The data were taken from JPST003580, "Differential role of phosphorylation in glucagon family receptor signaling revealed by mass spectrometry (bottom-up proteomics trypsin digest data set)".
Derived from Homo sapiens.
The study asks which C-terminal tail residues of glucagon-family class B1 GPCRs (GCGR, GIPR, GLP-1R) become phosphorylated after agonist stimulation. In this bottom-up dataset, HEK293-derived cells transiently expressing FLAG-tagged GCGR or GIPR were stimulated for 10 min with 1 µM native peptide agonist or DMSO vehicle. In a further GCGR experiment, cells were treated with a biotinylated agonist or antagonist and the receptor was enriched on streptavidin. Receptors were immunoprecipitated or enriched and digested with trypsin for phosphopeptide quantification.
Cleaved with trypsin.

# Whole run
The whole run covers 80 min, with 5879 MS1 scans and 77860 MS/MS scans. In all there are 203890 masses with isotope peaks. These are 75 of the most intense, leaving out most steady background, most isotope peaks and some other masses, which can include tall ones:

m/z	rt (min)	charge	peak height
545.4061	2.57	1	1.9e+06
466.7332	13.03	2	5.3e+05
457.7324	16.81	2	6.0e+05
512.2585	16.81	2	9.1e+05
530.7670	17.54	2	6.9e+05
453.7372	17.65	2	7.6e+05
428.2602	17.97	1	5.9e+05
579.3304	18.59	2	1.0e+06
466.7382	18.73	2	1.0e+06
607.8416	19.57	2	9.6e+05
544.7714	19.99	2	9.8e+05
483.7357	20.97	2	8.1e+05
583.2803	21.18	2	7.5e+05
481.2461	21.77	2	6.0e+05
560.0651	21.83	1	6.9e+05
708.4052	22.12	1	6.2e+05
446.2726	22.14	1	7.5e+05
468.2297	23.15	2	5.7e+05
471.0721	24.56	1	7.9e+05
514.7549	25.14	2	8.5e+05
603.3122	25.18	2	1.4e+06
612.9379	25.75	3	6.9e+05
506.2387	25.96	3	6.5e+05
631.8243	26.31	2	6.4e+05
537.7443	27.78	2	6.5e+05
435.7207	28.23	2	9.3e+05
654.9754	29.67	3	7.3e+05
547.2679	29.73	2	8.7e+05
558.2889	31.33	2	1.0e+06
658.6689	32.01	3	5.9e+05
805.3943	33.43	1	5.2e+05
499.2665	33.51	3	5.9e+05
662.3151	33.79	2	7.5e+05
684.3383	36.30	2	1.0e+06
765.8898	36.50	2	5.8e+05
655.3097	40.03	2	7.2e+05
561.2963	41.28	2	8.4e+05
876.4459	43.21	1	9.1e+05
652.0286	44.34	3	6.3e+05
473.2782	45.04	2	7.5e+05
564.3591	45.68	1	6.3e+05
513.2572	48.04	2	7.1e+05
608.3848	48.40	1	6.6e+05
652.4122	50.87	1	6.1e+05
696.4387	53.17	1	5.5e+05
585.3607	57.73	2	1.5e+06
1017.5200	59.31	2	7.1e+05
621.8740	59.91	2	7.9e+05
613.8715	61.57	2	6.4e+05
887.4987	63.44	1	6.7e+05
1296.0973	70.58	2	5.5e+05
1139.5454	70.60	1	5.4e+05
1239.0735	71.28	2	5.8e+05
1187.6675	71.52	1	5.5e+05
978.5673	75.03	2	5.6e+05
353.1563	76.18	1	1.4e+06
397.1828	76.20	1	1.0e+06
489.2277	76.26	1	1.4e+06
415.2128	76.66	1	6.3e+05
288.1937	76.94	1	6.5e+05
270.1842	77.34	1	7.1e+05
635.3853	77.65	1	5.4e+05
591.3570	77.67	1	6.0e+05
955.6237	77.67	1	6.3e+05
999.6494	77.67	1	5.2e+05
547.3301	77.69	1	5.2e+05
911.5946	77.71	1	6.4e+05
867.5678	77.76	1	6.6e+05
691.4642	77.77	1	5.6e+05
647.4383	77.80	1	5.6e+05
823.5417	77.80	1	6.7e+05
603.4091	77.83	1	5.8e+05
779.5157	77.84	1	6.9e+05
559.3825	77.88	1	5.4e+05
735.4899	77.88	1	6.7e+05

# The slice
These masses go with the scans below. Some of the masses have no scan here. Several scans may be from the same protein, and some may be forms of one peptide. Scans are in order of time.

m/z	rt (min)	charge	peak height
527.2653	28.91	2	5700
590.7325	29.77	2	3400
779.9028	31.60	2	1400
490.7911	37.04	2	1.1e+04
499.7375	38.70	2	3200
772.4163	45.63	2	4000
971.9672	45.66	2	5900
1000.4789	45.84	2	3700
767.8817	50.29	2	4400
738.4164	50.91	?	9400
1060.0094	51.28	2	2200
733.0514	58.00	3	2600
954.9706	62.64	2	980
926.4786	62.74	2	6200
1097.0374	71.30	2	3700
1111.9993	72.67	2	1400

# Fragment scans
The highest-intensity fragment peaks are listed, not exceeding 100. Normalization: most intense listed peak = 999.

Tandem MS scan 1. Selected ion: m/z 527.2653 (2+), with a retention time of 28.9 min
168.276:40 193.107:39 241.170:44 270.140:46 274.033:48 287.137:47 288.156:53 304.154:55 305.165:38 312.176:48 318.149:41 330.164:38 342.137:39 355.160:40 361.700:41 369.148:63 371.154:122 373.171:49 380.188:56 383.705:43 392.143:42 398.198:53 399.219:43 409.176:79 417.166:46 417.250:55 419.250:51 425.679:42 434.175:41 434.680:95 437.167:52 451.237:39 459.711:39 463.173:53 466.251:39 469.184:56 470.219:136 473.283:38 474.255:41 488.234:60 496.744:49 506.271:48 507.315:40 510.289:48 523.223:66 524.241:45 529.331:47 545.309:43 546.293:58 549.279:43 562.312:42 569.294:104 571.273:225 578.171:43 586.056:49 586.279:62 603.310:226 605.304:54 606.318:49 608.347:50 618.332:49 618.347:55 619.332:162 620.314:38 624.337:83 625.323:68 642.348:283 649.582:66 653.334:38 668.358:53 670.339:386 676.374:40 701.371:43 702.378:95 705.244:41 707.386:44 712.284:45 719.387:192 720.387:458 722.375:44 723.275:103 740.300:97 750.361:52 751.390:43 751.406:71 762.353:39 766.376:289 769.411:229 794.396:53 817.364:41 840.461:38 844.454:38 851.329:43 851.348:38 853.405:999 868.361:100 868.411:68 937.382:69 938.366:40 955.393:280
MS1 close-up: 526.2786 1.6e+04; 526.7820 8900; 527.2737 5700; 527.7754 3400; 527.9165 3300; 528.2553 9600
Ions assigned: 417.25 (y3); 546.29 (y4); 603.31 (y5); 766.38 (y6); 853.41 (y7); 288.16 (b3); 750.36 (b7); 287.14 (y2-NH3); 586.28 (y5-NH3); 270.14 (b3-H2O); 722.38 (a7); 437.17 (int. SYGE)
Suggested sequence: TVSYGELER
Confidence in the match: very strong, 99%
From: Isoform 2 of Myosin-14 (MYH14, Q7Z406-2)

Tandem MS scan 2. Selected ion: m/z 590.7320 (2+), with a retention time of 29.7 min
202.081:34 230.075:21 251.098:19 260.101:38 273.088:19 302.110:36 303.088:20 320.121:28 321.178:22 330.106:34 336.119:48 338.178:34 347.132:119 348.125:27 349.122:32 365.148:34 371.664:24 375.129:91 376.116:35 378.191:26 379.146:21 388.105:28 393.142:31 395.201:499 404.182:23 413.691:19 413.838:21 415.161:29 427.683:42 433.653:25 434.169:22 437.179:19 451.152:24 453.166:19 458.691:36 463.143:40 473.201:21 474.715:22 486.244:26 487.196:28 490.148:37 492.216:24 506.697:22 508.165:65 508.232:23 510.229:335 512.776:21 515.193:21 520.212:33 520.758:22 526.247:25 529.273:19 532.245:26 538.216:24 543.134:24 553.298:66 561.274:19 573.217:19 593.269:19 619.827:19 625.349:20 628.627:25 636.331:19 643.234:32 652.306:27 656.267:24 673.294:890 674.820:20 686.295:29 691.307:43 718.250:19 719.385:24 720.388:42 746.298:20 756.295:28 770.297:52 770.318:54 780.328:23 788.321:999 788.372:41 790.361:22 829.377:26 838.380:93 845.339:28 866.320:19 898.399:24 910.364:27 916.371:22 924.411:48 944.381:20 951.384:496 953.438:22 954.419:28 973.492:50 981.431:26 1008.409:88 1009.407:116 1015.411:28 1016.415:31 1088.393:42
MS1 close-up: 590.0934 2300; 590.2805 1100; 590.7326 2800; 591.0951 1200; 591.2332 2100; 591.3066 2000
Ions assigned: 338.18 (y2); 395.20 (y3); 510.23 (y4); 673.29 (y5); 788.32 (y6); 951.38 (y7); 1008.41 (y8); 230.08 (b2); 393.14 (b3); 508.17 (b4); 492.22 (y4-H2O); 656.27 (y5-NH3); 770.32 (y6-H2O); 375.13 (b3-H2O); 490.15 (b4-H2O); 202.08 (a2); 365.15 (a3); 336.12 (int. GYD)
Suggested sequence: [Carbamidomethyl]-DGYDYDGYR
Confidence in the match: moderate, 75%
Other possibilities: D[Carbamidomethyl]GYDYDGYR, very weak, 15%
Positional isomers that this scan does not fully resolve.
From: Serine/arginine-rich splicing factor 1 (SRSF1, Q07955)

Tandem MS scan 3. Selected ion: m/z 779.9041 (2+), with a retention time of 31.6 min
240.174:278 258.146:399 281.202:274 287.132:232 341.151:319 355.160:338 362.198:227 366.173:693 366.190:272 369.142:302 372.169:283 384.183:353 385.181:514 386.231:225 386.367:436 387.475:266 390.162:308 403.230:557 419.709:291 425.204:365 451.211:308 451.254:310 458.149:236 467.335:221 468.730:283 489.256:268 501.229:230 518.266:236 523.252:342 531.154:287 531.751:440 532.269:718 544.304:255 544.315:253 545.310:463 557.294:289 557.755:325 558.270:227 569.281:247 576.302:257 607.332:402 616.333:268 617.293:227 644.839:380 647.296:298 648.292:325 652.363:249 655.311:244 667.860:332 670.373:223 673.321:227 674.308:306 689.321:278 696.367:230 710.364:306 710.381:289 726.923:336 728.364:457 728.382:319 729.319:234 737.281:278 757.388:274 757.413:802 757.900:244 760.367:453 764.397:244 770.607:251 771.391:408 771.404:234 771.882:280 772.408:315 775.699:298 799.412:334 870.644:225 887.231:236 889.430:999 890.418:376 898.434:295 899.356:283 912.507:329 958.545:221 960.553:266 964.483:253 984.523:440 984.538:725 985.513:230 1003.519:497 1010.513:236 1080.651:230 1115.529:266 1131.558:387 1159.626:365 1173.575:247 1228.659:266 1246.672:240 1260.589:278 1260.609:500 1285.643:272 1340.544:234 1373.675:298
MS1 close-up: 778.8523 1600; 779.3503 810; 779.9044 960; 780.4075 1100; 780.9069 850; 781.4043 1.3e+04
Ions assigned: 403.23 (y3); 532.27 (y4); 647.30 (y5); 889.43 (y7); 1131.56 (y9); 1260.59 (y10); 1373.68 (y11); 557.29 (b4); 670.37 (b5); 799.41 (b6); 912.51 (b7); 258.15 (y2-NH3); 281.20 (b2-H2O); 652.36 (b5-H2O); 1010.51 (b8-NH3); 771.39 (prec-NH3++)
Suggested sequence: [Carbamidomethyl]-KLEELELDEQQK
Confidence in the match: moderate, 80%
Other possibilities: K[Carbamidomethyl]LEELELDEQQK, very weak, 10%
Positional isomers that this scan does not fully resolve.
From: Dual specificity mitogen-activated protein kinase kinase 2 (MAP2K2, P36507)

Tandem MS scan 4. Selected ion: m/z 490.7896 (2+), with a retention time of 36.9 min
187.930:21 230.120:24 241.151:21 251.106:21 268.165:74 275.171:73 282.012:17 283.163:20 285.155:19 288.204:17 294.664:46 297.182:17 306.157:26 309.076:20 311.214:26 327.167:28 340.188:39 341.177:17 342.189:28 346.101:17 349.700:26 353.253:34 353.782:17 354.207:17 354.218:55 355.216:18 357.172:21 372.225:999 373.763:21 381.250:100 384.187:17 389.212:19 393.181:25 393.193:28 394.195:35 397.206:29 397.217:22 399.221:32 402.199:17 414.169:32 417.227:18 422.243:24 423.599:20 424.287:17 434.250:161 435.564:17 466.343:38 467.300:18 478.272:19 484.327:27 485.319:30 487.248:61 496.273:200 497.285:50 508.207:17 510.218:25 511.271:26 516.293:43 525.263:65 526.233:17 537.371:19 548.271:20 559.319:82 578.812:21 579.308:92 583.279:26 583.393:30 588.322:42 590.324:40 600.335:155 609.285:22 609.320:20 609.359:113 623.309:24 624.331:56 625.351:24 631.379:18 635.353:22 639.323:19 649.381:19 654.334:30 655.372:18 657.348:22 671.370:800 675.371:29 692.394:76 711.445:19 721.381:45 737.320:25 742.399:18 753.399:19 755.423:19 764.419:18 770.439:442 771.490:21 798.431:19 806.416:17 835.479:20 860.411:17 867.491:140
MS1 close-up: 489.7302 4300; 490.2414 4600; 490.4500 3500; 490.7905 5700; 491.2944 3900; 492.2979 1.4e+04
Ions assigned: 275.17 (y3); 372.23 (y4); 487.25 (y5); 600.34 (y6); 671.37 (y7); 770.44 (y8); 867.49 (y9); 434.25 (y9++); 381.25 (b4); 609.36 (b6); 353.25 (a4); 268.17 (int. PVA); 397.21 (int. ALDP); 399.22 (int. VALD); 496.27 (int. PVALD)
Suggested sequence: LPVALDPGAK
Confidence in the match: very strong, 99%
From: Dolichyl-diphosphooligosaccharide--protein glycosyltransferase subunit 1 (RPN1, P04843)

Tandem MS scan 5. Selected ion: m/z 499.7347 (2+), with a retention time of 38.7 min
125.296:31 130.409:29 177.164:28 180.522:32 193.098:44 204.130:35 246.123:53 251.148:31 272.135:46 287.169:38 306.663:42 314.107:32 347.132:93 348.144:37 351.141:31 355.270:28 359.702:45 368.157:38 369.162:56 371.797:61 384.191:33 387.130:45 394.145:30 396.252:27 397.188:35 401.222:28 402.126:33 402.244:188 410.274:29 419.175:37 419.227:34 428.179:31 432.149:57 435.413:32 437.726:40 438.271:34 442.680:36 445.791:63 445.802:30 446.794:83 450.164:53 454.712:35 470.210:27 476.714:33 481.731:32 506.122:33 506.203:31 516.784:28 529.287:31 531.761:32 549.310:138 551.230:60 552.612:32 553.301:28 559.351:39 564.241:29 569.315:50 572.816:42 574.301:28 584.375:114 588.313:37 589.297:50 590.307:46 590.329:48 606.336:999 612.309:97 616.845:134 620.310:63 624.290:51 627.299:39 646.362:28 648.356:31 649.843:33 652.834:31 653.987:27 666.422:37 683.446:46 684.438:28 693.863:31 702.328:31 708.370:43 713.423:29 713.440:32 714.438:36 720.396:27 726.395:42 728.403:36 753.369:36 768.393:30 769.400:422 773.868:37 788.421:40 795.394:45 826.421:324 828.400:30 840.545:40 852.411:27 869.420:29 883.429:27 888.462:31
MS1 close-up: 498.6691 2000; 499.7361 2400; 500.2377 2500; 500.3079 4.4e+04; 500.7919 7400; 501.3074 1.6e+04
Ions assigned: 402.24 (y3); 549.31 (y4); 826.42 (y6); 883.43 (y7); 450.16 (b4); 272.14 (y2-NH3); 432.15 (b4-H2O)
Suggested sequence: DGNYFLNR
Confidence in the match: weak, 45%
Other possibilities: something else, weak, 55%
From: CD2 antigen cytoplasmic tail-binding protein 2 (CD2BP2, O95400), if the peptide is right

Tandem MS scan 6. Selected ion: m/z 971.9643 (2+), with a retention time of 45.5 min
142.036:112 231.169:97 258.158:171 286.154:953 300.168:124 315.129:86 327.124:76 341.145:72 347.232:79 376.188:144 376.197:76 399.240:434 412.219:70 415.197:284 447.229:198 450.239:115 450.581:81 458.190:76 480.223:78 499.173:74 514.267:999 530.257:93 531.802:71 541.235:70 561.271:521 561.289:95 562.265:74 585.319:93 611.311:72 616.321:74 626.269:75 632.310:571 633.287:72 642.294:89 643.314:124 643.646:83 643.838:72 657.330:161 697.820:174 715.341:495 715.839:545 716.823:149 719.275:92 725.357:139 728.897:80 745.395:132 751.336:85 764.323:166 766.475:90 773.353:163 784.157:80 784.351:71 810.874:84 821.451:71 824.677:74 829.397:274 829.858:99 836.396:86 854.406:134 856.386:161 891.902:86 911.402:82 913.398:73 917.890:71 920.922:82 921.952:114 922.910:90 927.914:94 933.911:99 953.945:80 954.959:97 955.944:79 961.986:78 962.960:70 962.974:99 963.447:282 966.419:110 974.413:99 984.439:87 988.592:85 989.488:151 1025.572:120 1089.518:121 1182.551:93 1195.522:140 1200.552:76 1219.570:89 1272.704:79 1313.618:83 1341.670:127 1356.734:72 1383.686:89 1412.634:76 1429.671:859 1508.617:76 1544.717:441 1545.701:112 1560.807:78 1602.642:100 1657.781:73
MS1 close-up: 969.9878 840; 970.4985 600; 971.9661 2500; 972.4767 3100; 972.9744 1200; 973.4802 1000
Ions assigned: 376.20 (y3); 447.23 (y4); 561.27 (y5); 632.31 (y6); 745.40 (y7); 1089.52 (y10); 1429.67 (y13); 715.34 (y13++); 1544.72 (y14); 1657.78 (y15); 829.40 (y15++); 286.15 (b2); 399.24 (b3); 514.27 (b4); 611.31 (b5); 725.36 (b6); 854.41 (b7); 1200.55 (y11-H2O); 1412.63 (y13-NH3); 764.32 (y14-NH3++); 836.40 (b7-H2O); 258.16 (a2); 962.96 (prec-H2O++); 963.45 (prec-NH3++); 341.15 (int. PNE); 415.20 (int. WLD); 715.84 (y13++ isotope)
Suggested sequence: VWLDPNETNEIANANSR
Confidence in the match: very strong, 99%
From: Large ribosomal subunit protein eL19 (RPL19, P84098)

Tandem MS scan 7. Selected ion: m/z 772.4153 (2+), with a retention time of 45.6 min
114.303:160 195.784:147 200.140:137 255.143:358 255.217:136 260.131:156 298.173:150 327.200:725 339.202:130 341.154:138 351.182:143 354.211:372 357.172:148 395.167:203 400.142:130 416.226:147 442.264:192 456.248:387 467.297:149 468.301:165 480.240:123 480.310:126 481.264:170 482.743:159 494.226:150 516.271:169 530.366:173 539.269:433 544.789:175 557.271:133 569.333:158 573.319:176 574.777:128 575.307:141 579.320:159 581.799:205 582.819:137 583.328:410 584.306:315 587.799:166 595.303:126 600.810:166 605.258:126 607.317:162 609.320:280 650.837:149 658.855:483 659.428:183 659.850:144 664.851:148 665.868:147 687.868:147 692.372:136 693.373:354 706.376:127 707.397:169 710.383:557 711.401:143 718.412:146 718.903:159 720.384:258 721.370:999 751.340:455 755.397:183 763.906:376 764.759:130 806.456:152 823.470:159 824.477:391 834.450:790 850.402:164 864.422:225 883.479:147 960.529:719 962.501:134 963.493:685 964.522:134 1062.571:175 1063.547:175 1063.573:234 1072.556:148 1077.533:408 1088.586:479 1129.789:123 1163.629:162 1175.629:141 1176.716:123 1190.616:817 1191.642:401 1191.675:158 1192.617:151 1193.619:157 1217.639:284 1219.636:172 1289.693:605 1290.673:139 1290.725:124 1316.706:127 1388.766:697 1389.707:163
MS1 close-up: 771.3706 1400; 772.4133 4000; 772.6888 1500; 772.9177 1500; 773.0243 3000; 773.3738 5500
Ions assigned: 255.14 (y2); 354.21 (y3); 467.30 (y4); 710.38 (y6); 823.47 (y7); 960.53 (y8); 1088.59 (y9); 544.79 (y9++); 1217.64 (y10); 609.32 (y10++); 1316.71 (y11); 658.86 (y11++); 327.20 (b3); 456.25 (b4); 584.31 (b5); 721.37 (b6); 834.45 (b7); 962.50 (b8); 1077.53 (b9); 539.27 (b9++); 1190.62 (b10); 1289.69 (b11); 1388.77 (b12); 692.37 (y6-H2O); 806.46 (y7-NH3); 600.81 (y10-NH3++); 706.38 (y12-H2O++); 200.14 (a2); 693.37 (a6); 763.91 (prec-NH3++); 395.17 (int. EQH)
Suggested sequence: NLVEQHIQDIVVH
Confidence in the match: very strong, 99%
From: Dolichyl-diphosphooligosaccharide--protein glycosyltransferase subunit 1 (RPN1, P04843)

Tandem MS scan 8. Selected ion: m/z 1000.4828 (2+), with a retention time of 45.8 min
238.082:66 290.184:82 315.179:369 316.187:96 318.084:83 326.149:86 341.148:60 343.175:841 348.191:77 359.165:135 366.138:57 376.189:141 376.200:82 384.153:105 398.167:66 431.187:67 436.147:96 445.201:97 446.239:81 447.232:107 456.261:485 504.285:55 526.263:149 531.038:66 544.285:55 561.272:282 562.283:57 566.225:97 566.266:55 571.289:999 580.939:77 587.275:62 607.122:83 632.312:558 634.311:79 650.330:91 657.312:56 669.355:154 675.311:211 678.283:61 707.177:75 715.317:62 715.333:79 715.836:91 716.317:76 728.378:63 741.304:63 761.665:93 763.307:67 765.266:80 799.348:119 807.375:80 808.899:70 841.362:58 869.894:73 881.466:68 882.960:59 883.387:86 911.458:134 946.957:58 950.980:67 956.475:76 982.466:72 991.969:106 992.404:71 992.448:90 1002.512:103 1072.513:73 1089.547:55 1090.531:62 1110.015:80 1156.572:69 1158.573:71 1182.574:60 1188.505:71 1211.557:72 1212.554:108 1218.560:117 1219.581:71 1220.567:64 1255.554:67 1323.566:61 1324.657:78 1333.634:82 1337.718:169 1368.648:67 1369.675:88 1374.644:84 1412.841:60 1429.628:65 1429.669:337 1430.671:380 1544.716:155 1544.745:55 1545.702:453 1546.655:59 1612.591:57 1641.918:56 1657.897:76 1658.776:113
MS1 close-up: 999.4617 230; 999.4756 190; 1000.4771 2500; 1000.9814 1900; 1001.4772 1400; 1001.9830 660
Against scan 6, the neutral mass is about 57.04 Da heavier. The peaks in common include that scan's y3, y4, y5, y6, y13, y13++ and y14.
Ions assigned: 376.19 (y3); 447.23 (y4); 561.27 (y5); 632.31 (y6); 1089.55 (y10); 1218.56 (y11); 1429.67 (y13); 715.33 (y13++); 1544.72 (y14); 343.18 (b2); 456.26 (b3); 571.29 (b4); 1255.55 (b10); 1368.65 (b11); 359.17 (y3-NH3); 728.38 (y7-NH3); 1072.51 (y10-NH3); 650.33 (b5-H2O); 315.18 (a2); 991.97 (prec-NH3++); 341.15 (int. PNE); 715.84 (y13++ isotope); 1430.67 (y13 isotope)
Suggested sequence: [Carbamidomethyl]-VWLDPNETNEIANANSR
Confidence in the match: moderate, 75%
Other possibilities: something else, very weak, 25%
From: Large ribosomal subunit protein eL19 (RPL19, P84098), if the peptide is right

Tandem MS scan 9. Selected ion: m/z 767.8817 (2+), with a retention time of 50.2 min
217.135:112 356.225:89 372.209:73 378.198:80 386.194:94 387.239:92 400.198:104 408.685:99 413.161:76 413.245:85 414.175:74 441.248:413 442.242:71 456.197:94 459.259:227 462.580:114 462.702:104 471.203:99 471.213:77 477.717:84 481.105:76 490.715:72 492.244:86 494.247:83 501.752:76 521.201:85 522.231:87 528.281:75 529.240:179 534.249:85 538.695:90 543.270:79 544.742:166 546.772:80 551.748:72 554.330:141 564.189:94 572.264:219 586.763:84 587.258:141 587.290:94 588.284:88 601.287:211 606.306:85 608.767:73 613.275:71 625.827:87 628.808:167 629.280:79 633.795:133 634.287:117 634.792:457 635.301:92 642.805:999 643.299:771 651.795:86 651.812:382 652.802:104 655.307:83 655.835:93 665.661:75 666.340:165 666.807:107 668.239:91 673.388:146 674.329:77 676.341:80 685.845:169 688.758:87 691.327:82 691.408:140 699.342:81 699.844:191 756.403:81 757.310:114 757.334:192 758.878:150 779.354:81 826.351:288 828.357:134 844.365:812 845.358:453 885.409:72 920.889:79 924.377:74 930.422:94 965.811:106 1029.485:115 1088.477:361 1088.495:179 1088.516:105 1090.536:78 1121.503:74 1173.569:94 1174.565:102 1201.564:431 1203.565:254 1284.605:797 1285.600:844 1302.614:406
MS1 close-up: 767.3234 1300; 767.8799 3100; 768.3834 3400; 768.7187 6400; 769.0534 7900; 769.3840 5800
Ions assigned: 691.41 (y6); 400.20 (b3); 529.24 (b4); 757.33 (b6); 844.37 (b7); 471.21 (b8++); 1088.48 (b9); 544.74 (b9++); 1201.56 (b10); 601.29 (b10++); 1302.61 (b11); 651.81 (b11++); 673.39 (y6-H2O); 826.35 (b7-H2O); 414.18 (b7-NH3++); 924.38 (b8-NH3); 462.70 (b8-NH3++); 1284.61 (b11-H2O); 1285.60 (b11-NH3); 642.81 (b11-H2O++); 643.30 (b11-NH3++); 699.34 (b12-H2O++); 699.84 (b12-NH3++); 372.21 (a3); 1173.57 (a10); 758.88 (prec-H2O++); 459.26 (int. PFLT); 521.20 (int. YENN); 1174.57 (a10 isotope)
Suggested sequence: VHYENNSPFLTIT
Confidence in the match: very strong, 99%
From: Dolichyl-diphosphooligosaccharide--protein glycosyltransferase subunit 1 (RPN1, P04843)

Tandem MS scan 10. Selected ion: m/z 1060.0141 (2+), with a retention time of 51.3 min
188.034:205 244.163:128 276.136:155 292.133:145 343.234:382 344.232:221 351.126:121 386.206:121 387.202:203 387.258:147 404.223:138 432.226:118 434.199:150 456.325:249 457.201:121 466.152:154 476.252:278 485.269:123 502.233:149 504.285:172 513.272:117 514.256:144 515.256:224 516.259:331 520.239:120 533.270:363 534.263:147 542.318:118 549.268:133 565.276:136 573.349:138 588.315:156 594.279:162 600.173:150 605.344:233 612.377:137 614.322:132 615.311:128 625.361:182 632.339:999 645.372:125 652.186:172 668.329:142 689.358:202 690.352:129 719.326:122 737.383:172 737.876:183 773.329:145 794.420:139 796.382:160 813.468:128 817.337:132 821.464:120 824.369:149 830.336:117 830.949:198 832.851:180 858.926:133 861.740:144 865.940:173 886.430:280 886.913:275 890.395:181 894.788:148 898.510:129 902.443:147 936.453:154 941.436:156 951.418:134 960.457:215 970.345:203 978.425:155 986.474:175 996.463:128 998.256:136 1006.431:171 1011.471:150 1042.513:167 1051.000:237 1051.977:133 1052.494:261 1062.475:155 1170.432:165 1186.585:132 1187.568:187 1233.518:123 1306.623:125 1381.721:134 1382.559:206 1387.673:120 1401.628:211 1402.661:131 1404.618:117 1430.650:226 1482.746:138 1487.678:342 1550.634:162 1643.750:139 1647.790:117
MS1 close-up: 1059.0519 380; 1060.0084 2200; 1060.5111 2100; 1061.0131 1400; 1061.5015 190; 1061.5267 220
Ions assigned: 244.16 (y2); 343.23 (y3); 456.33 (y4); 813.47 (y7); 1186.59 (y10); 1430.65 (y12); 1487.68 (y13); 1643.75 (y15); 886.43 (y16++); 476.25 (b4); 533.27 (b5); 632.34 (b6); 689.36 (b7); 1062.48 (b10); 1550.63 (b14); 951.42 (y17-NH3++); 515.26 (b5-H2O); 614.32 (b6-H2O); 615.31 (b6-NH3); 1051.00 (prec-H2O++); 432.23 (int. FQGV)
Suggested sequence: VTFQGVGDEEDEDEIIVPK
Confidence in the match: very strong, 99%
From: CD2 antigen cytoplasmic tail-binding protein 2 (CD2BP2, O95400)

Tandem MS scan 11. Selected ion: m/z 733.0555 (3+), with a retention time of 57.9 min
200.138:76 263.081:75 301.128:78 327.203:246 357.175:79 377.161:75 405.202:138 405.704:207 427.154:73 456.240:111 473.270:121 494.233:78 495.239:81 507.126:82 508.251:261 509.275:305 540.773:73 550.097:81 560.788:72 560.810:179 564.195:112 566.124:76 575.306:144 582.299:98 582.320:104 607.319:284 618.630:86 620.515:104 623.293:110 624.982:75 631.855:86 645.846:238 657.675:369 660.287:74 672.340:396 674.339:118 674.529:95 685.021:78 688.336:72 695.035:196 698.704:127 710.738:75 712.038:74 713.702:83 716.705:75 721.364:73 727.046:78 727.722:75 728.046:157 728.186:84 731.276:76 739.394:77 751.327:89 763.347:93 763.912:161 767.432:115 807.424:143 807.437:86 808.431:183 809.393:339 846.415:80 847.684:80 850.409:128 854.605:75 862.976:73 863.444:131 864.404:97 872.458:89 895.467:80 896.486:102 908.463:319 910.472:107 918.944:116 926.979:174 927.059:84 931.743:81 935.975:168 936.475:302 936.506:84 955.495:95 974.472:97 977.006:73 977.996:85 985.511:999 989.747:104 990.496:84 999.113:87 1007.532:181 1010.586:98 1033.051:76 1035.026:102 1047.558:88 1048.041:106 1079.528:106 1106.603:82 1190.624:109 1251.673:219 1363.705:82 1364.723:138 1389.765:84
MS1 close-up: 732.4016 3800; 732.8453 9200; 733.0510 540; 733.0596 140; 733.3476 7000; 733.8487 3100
Compared with scan 7, the neutral mass is about 653.33 Da heavier. Shared peaks include scan 7's b3, b4, b6 and b10. Moved by the same mass, divided by the ion's charge: scan 7's y2 to 908.46 (y7 here), y3 to 1007.53 (y8 here), y6 to 1363.71 (y11 here), y10++ to 935.98 (y15++ here), y11++ to 985.51 (y16++ here).
Ions assigned: 509.28 (y4); 672.34 (y5); 809.39 (y6); 405.20 (y6++); 908.46 (y7); 1007.53 (y8); 560.81 (y9++); 1363.71 (y11); 807.42 (y13++); 935.98 (y15++); 985.51 (y16++); 695.04 (y17+++); 327.20 (b3); 456.24 (b4); 721.36 (b6); 1190.62 (b10); 895.47 (b15++); 990.50 (y8-NH3); 926.98 (y15-H2O++); 977.01 (y16-NH3++); 1033.05 (y17-H2O++); 200.14 (a2); 727.05 (prec-H2O+++); 357.18 (int. VEQ); 494.23 (int. VEQH); 508.25 (int. EQHI); 936.48 (y15++ isotope)
Suggested sequence: NLVEQHIQDIVVHYTFNK
Confidence in the match: very strong, 99%
From: Dolichyl-diphosphooligosaccharide--protein glycosyltransferase subunit 1 (RPN1, P04843)

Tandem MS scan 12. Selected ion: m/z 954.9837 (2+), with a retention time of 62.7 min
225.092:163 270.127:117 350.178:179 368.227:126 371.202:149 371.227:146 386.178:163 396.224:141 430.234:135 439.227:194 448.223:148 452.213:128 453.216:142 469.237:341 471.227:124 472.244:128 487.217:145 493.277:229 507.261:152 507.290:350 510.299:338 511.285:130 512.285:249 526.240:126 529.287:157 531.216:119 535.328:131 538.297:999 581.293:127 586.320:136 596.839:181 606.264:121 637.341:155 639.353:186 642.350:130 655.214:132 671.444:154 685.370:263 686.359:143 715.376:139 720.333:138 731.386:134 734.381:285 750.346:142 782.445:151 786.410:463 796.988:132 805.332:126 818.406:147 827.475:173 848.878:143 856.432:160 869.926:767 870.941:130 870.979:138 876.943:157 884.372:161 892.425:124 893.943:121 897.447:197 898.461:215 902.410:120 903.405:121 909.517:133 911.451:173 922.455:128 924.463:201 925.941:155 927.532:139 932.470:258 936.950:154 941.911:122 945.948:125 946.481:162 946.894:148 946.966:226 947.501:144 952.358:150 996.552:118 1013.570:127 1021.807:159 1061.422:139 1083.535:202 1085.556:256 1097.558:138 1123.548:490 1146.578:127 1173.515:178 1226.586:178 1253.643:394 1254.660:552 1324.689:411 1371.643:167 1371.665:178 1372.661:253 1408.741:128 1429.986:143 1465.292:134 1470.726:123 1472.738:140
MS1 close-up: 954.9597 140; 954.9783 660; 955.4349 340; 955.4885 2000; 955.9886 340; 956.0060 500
Ions assigned: 507.29 (y4); 911.45 (y7); 1123.55 (y9); 1371.67 (y11); 1470.73 (y12); 869.93 (y15++); 439.23 (b4); 538.30 (b5); 685.37 (b6); 786.41 (b7); 510.30 (a5); 946.48 (prec-NH3++); 1372.66 (y11 isotope)
Suggested sequence: [Carbamidomethyl]-LPNGVFTPDFQEFVNK
Confidence in the match: weak, 40%
Other possibilities: something else, weak, 60%
From: Dual specificity mitogen-activated protein kinase kinase 2 (MAP2K2, P36507), if the peptide is right

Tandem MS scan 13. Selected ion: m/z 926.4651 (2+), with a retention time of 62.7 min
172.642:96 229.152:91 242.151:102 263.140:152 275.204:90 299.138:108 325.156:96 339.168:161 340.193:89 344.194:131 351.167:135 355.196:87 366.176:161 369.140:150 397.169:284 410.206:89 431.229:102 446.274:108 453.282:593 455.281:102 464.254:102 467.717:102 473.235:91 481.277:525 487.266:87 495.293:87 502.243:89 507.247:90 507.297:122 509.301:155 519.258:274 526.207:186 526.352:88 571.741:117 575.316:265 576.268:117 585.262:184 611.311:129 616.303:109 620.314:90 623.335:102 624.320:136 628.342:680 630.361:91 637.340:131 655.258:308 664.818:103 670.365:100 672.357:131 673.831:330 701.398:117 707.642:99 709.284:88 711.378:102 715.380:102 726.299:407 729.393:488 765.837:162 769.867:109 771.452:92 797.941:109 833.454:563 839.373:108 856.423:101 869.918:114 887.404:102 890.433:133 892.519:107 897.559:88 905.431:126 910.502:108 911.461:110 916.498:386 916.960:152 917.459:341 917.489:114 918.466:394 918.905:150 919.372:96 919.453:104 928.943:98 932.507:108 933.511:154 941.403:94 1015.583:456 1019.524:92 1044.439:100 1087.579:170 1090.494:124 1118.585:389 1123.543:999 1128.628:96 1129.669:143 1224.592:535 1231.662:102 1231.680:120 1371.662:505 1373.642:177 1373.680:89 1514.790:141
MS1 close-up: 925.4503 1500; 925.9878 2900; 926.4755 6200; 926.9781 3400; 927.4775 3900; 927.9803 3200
Ions assigned: 507.30 (y4); 911.46 (y7); 1123.54 (y9); 1224.59 (y10); 1371.66 (y11); 869.92 (y15++); 481.28 (b5); 628.34 (b6); 729.39 (b7); 464.25 (b5-NH3); 611.31 (b6-NH3); 711.38 (b7-H2O); 453.28 (a5); 701.40 (a7); 917.46 (prec-H2O++)
Suggested sequence: LPNGVFTPDFQEFVNK
Confidence in the match: strong, 90%
From: Dual specificity mitogen-activated protein kinase kinase 2 (MAP2K2, P36507)
Another precursor seems to contribute: QLNYTIGEVPISFVDR (2+, m/z 925.99): 242.15 (b2); 519.26 (b4); 833.45 (y7); 919.45 (b8); 1118.59 (y10); 1231.66 (y11)

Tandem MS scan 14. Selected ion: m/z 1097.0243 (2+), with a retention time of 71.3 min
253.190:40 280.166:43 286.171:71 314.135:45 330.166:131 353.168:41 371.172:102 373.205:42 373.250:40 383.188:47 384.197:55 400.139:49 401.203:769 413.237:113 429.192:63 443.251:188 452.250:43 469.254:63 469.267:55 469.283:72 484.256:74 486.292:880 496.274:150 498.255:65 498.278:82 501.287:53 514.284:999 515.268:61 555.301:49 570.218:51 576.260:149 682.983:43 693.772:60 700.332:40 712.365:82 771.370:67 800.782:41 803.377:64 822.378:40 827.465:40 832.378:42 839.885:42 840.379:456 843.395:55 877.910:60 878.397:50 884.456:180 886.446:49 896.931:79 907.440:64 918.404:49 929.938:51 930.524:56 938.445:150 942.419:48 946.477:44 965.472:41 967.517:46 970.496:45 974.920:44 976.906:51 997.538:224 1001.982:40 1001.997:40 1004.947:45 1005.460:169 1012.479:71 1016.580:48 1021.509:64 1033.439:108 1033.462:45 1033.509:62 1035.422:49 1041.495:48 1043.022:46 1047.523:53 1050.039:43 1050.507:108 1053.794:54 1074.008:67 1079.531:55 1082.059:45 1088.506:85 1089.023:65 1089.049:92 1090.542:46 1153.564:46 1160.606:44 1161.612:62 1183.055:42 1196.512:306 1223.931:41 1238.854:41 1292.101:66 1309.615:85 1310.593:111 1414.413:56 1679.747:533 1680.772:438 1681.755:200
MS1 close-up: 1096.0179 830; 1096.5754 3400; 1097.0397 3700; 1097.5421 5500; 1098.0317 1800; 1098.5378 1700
Ions assigned: 429.19 (y3); 576.26 (y4); 803.38 (y6); 918.40 (y7); 1033.44 (y8); 1196.51 (y9); 1679.75 (y13); 840.38 (y13++); 896.93 (y14++); 1004.95 (y16++); 286.17 (b3); 401.20 (b4); 514.28 (b5); 771.37 (b7); 884.46 (b8); 997.54 (b9); 1160.61 (b10); 383.19 (b4-H2O); 496.27 (b5-H2O); 373.21 (a4); 486.29 (a5); 1088.51 (prec-NH3++); 330.17 (int. TDI); 371.17 (int. IPC[Carbamidomethyl]); 484.26 (int. IPC[Carbamidomethyl]L); 1161.61 (b10 isotope)
Suggested sequence: LATDIPC[Carbamidomethyl]LLYDDNLFC[Carbamidomethyl]HL
Confidence in the match: very strong, 99%
From: RAD50-interacting protein 1 (RINT1, Q6NUQ1)

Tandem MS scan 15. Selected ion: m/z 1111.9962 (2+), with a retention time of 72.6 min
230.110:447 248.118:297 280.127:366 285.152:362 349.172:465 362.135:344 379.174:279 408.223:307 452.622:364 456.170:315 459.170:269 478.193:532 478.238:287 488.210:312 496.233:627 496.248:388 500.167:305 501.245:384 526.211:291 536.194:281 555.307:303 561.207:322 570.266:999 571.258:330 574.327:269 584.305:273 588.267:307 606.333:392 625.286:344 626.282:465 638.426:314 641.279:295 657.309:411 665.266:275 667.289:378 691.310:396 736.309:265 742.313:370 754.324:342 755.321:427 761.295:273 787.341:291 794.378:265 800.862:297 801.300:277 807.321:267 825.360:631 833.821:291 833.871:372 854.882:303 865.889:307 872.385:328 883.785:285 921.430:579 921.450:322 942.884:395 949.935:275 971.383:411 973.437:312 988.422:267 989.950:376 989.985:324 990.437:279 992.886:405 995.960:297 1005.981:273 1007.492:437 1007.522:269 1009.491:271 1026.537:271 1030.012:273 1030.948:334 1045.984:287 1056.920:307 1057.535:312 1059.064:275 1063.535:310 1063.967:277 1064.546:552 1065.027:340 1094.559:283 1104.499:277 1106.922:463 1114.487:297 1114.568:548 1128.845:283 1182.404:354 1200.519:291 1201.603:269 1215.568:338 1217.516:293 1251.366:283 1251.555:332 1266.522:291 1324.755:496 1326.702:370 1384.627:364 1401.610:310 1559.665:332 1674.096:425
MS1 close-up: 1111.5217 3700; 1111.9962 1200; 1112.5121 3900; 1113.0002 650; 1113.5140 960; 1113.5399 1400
Ions assigned: 349.17 (y3); 496.25 (y4); 625.29 (y5); 754.32 (y6); 825.36 (y7); 1401.61 (y12); 501.25 (b4); 588.27 (b5); 921.45 (b8); 1251.56 (b11); 230.11 (y2-H2O); 478.24 (y4-H2O); 736.31 (y6-H2O); 570.27 (b5-H2O); 571.26 (b5-NH3); 657.31 (b6-H2O)
Suggested sequence: SLNWSSFVDNTFAEEFTTQ
Confidence in the match: very strong, 99%
From: LIM domain and actin-binding protein 1 (LIMA1, Q9UHB6)

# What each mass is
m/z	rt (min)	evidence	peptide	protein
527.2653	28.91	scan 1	TVSYGELER	MYH14
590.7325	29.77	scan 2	[Carbamidomethyl]-DGYDYDGYR (site uncertain)	SRSF1
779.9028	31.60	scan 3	[Carbamidomethyl]-KLEELELDEQQK (site uncertain)	MAP2K2
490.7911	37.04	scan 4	LPVALDPGAK	RPN1
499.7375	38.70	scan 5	DGNYFLNR (only a guess)	CD2BP2, if the peptide is right
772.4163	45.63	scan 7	NLVEQHIQDIVVH	RPN1
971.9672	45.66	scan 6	VWLDPNETNEIANANSR	RPL19
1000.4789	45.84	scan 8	[Carbamidomethyl]-VWLDPNETNEIANANSR (uncertain)	RPL19, if the peptide is right
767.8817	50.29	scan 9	VHYENNSPFLTIT	RPN1
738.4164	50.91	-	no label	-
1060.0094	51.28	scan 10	VTFQGVGDEEDEDEIIVPK	CD2BP2
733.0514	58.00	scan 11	NLVEQHIQDIVVHYTFNK	RPN1
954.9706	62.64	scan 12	[Carbamidomethyl]-LPNGVFTPDFQEFVNK (only a guess)	MAP2K2, if the peptide is right
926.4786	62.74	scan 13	LPNGVFTPDFQEFVNK	MAP2K2
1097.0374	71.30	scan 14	LATDIPC[Carbamidomethyl]LLYDDNLFC[Carbamidomethyl]HL	RINT1
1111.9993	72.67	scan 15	SLNWSSFVDNTFAEEFTTQ	LIMA1

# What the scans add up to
- Scans 3 and 13: 2 peptides of Dual specificity mitogen-activated protein kinase kinase 2 (MAP2K2, P36507). These scans cover residues 40-51 and 333-348 of its 400 residues. Scan 12 may belong here too.
- Scans 4, 7, 9 and 11: 4 peptides of Dolichyl-diphosphooligosaccharide--protein glycosyltransferase subunit 1 (RPN1, P04843). These scans cover residues 117-126, 216-228 and 415-432 of its 607 residues.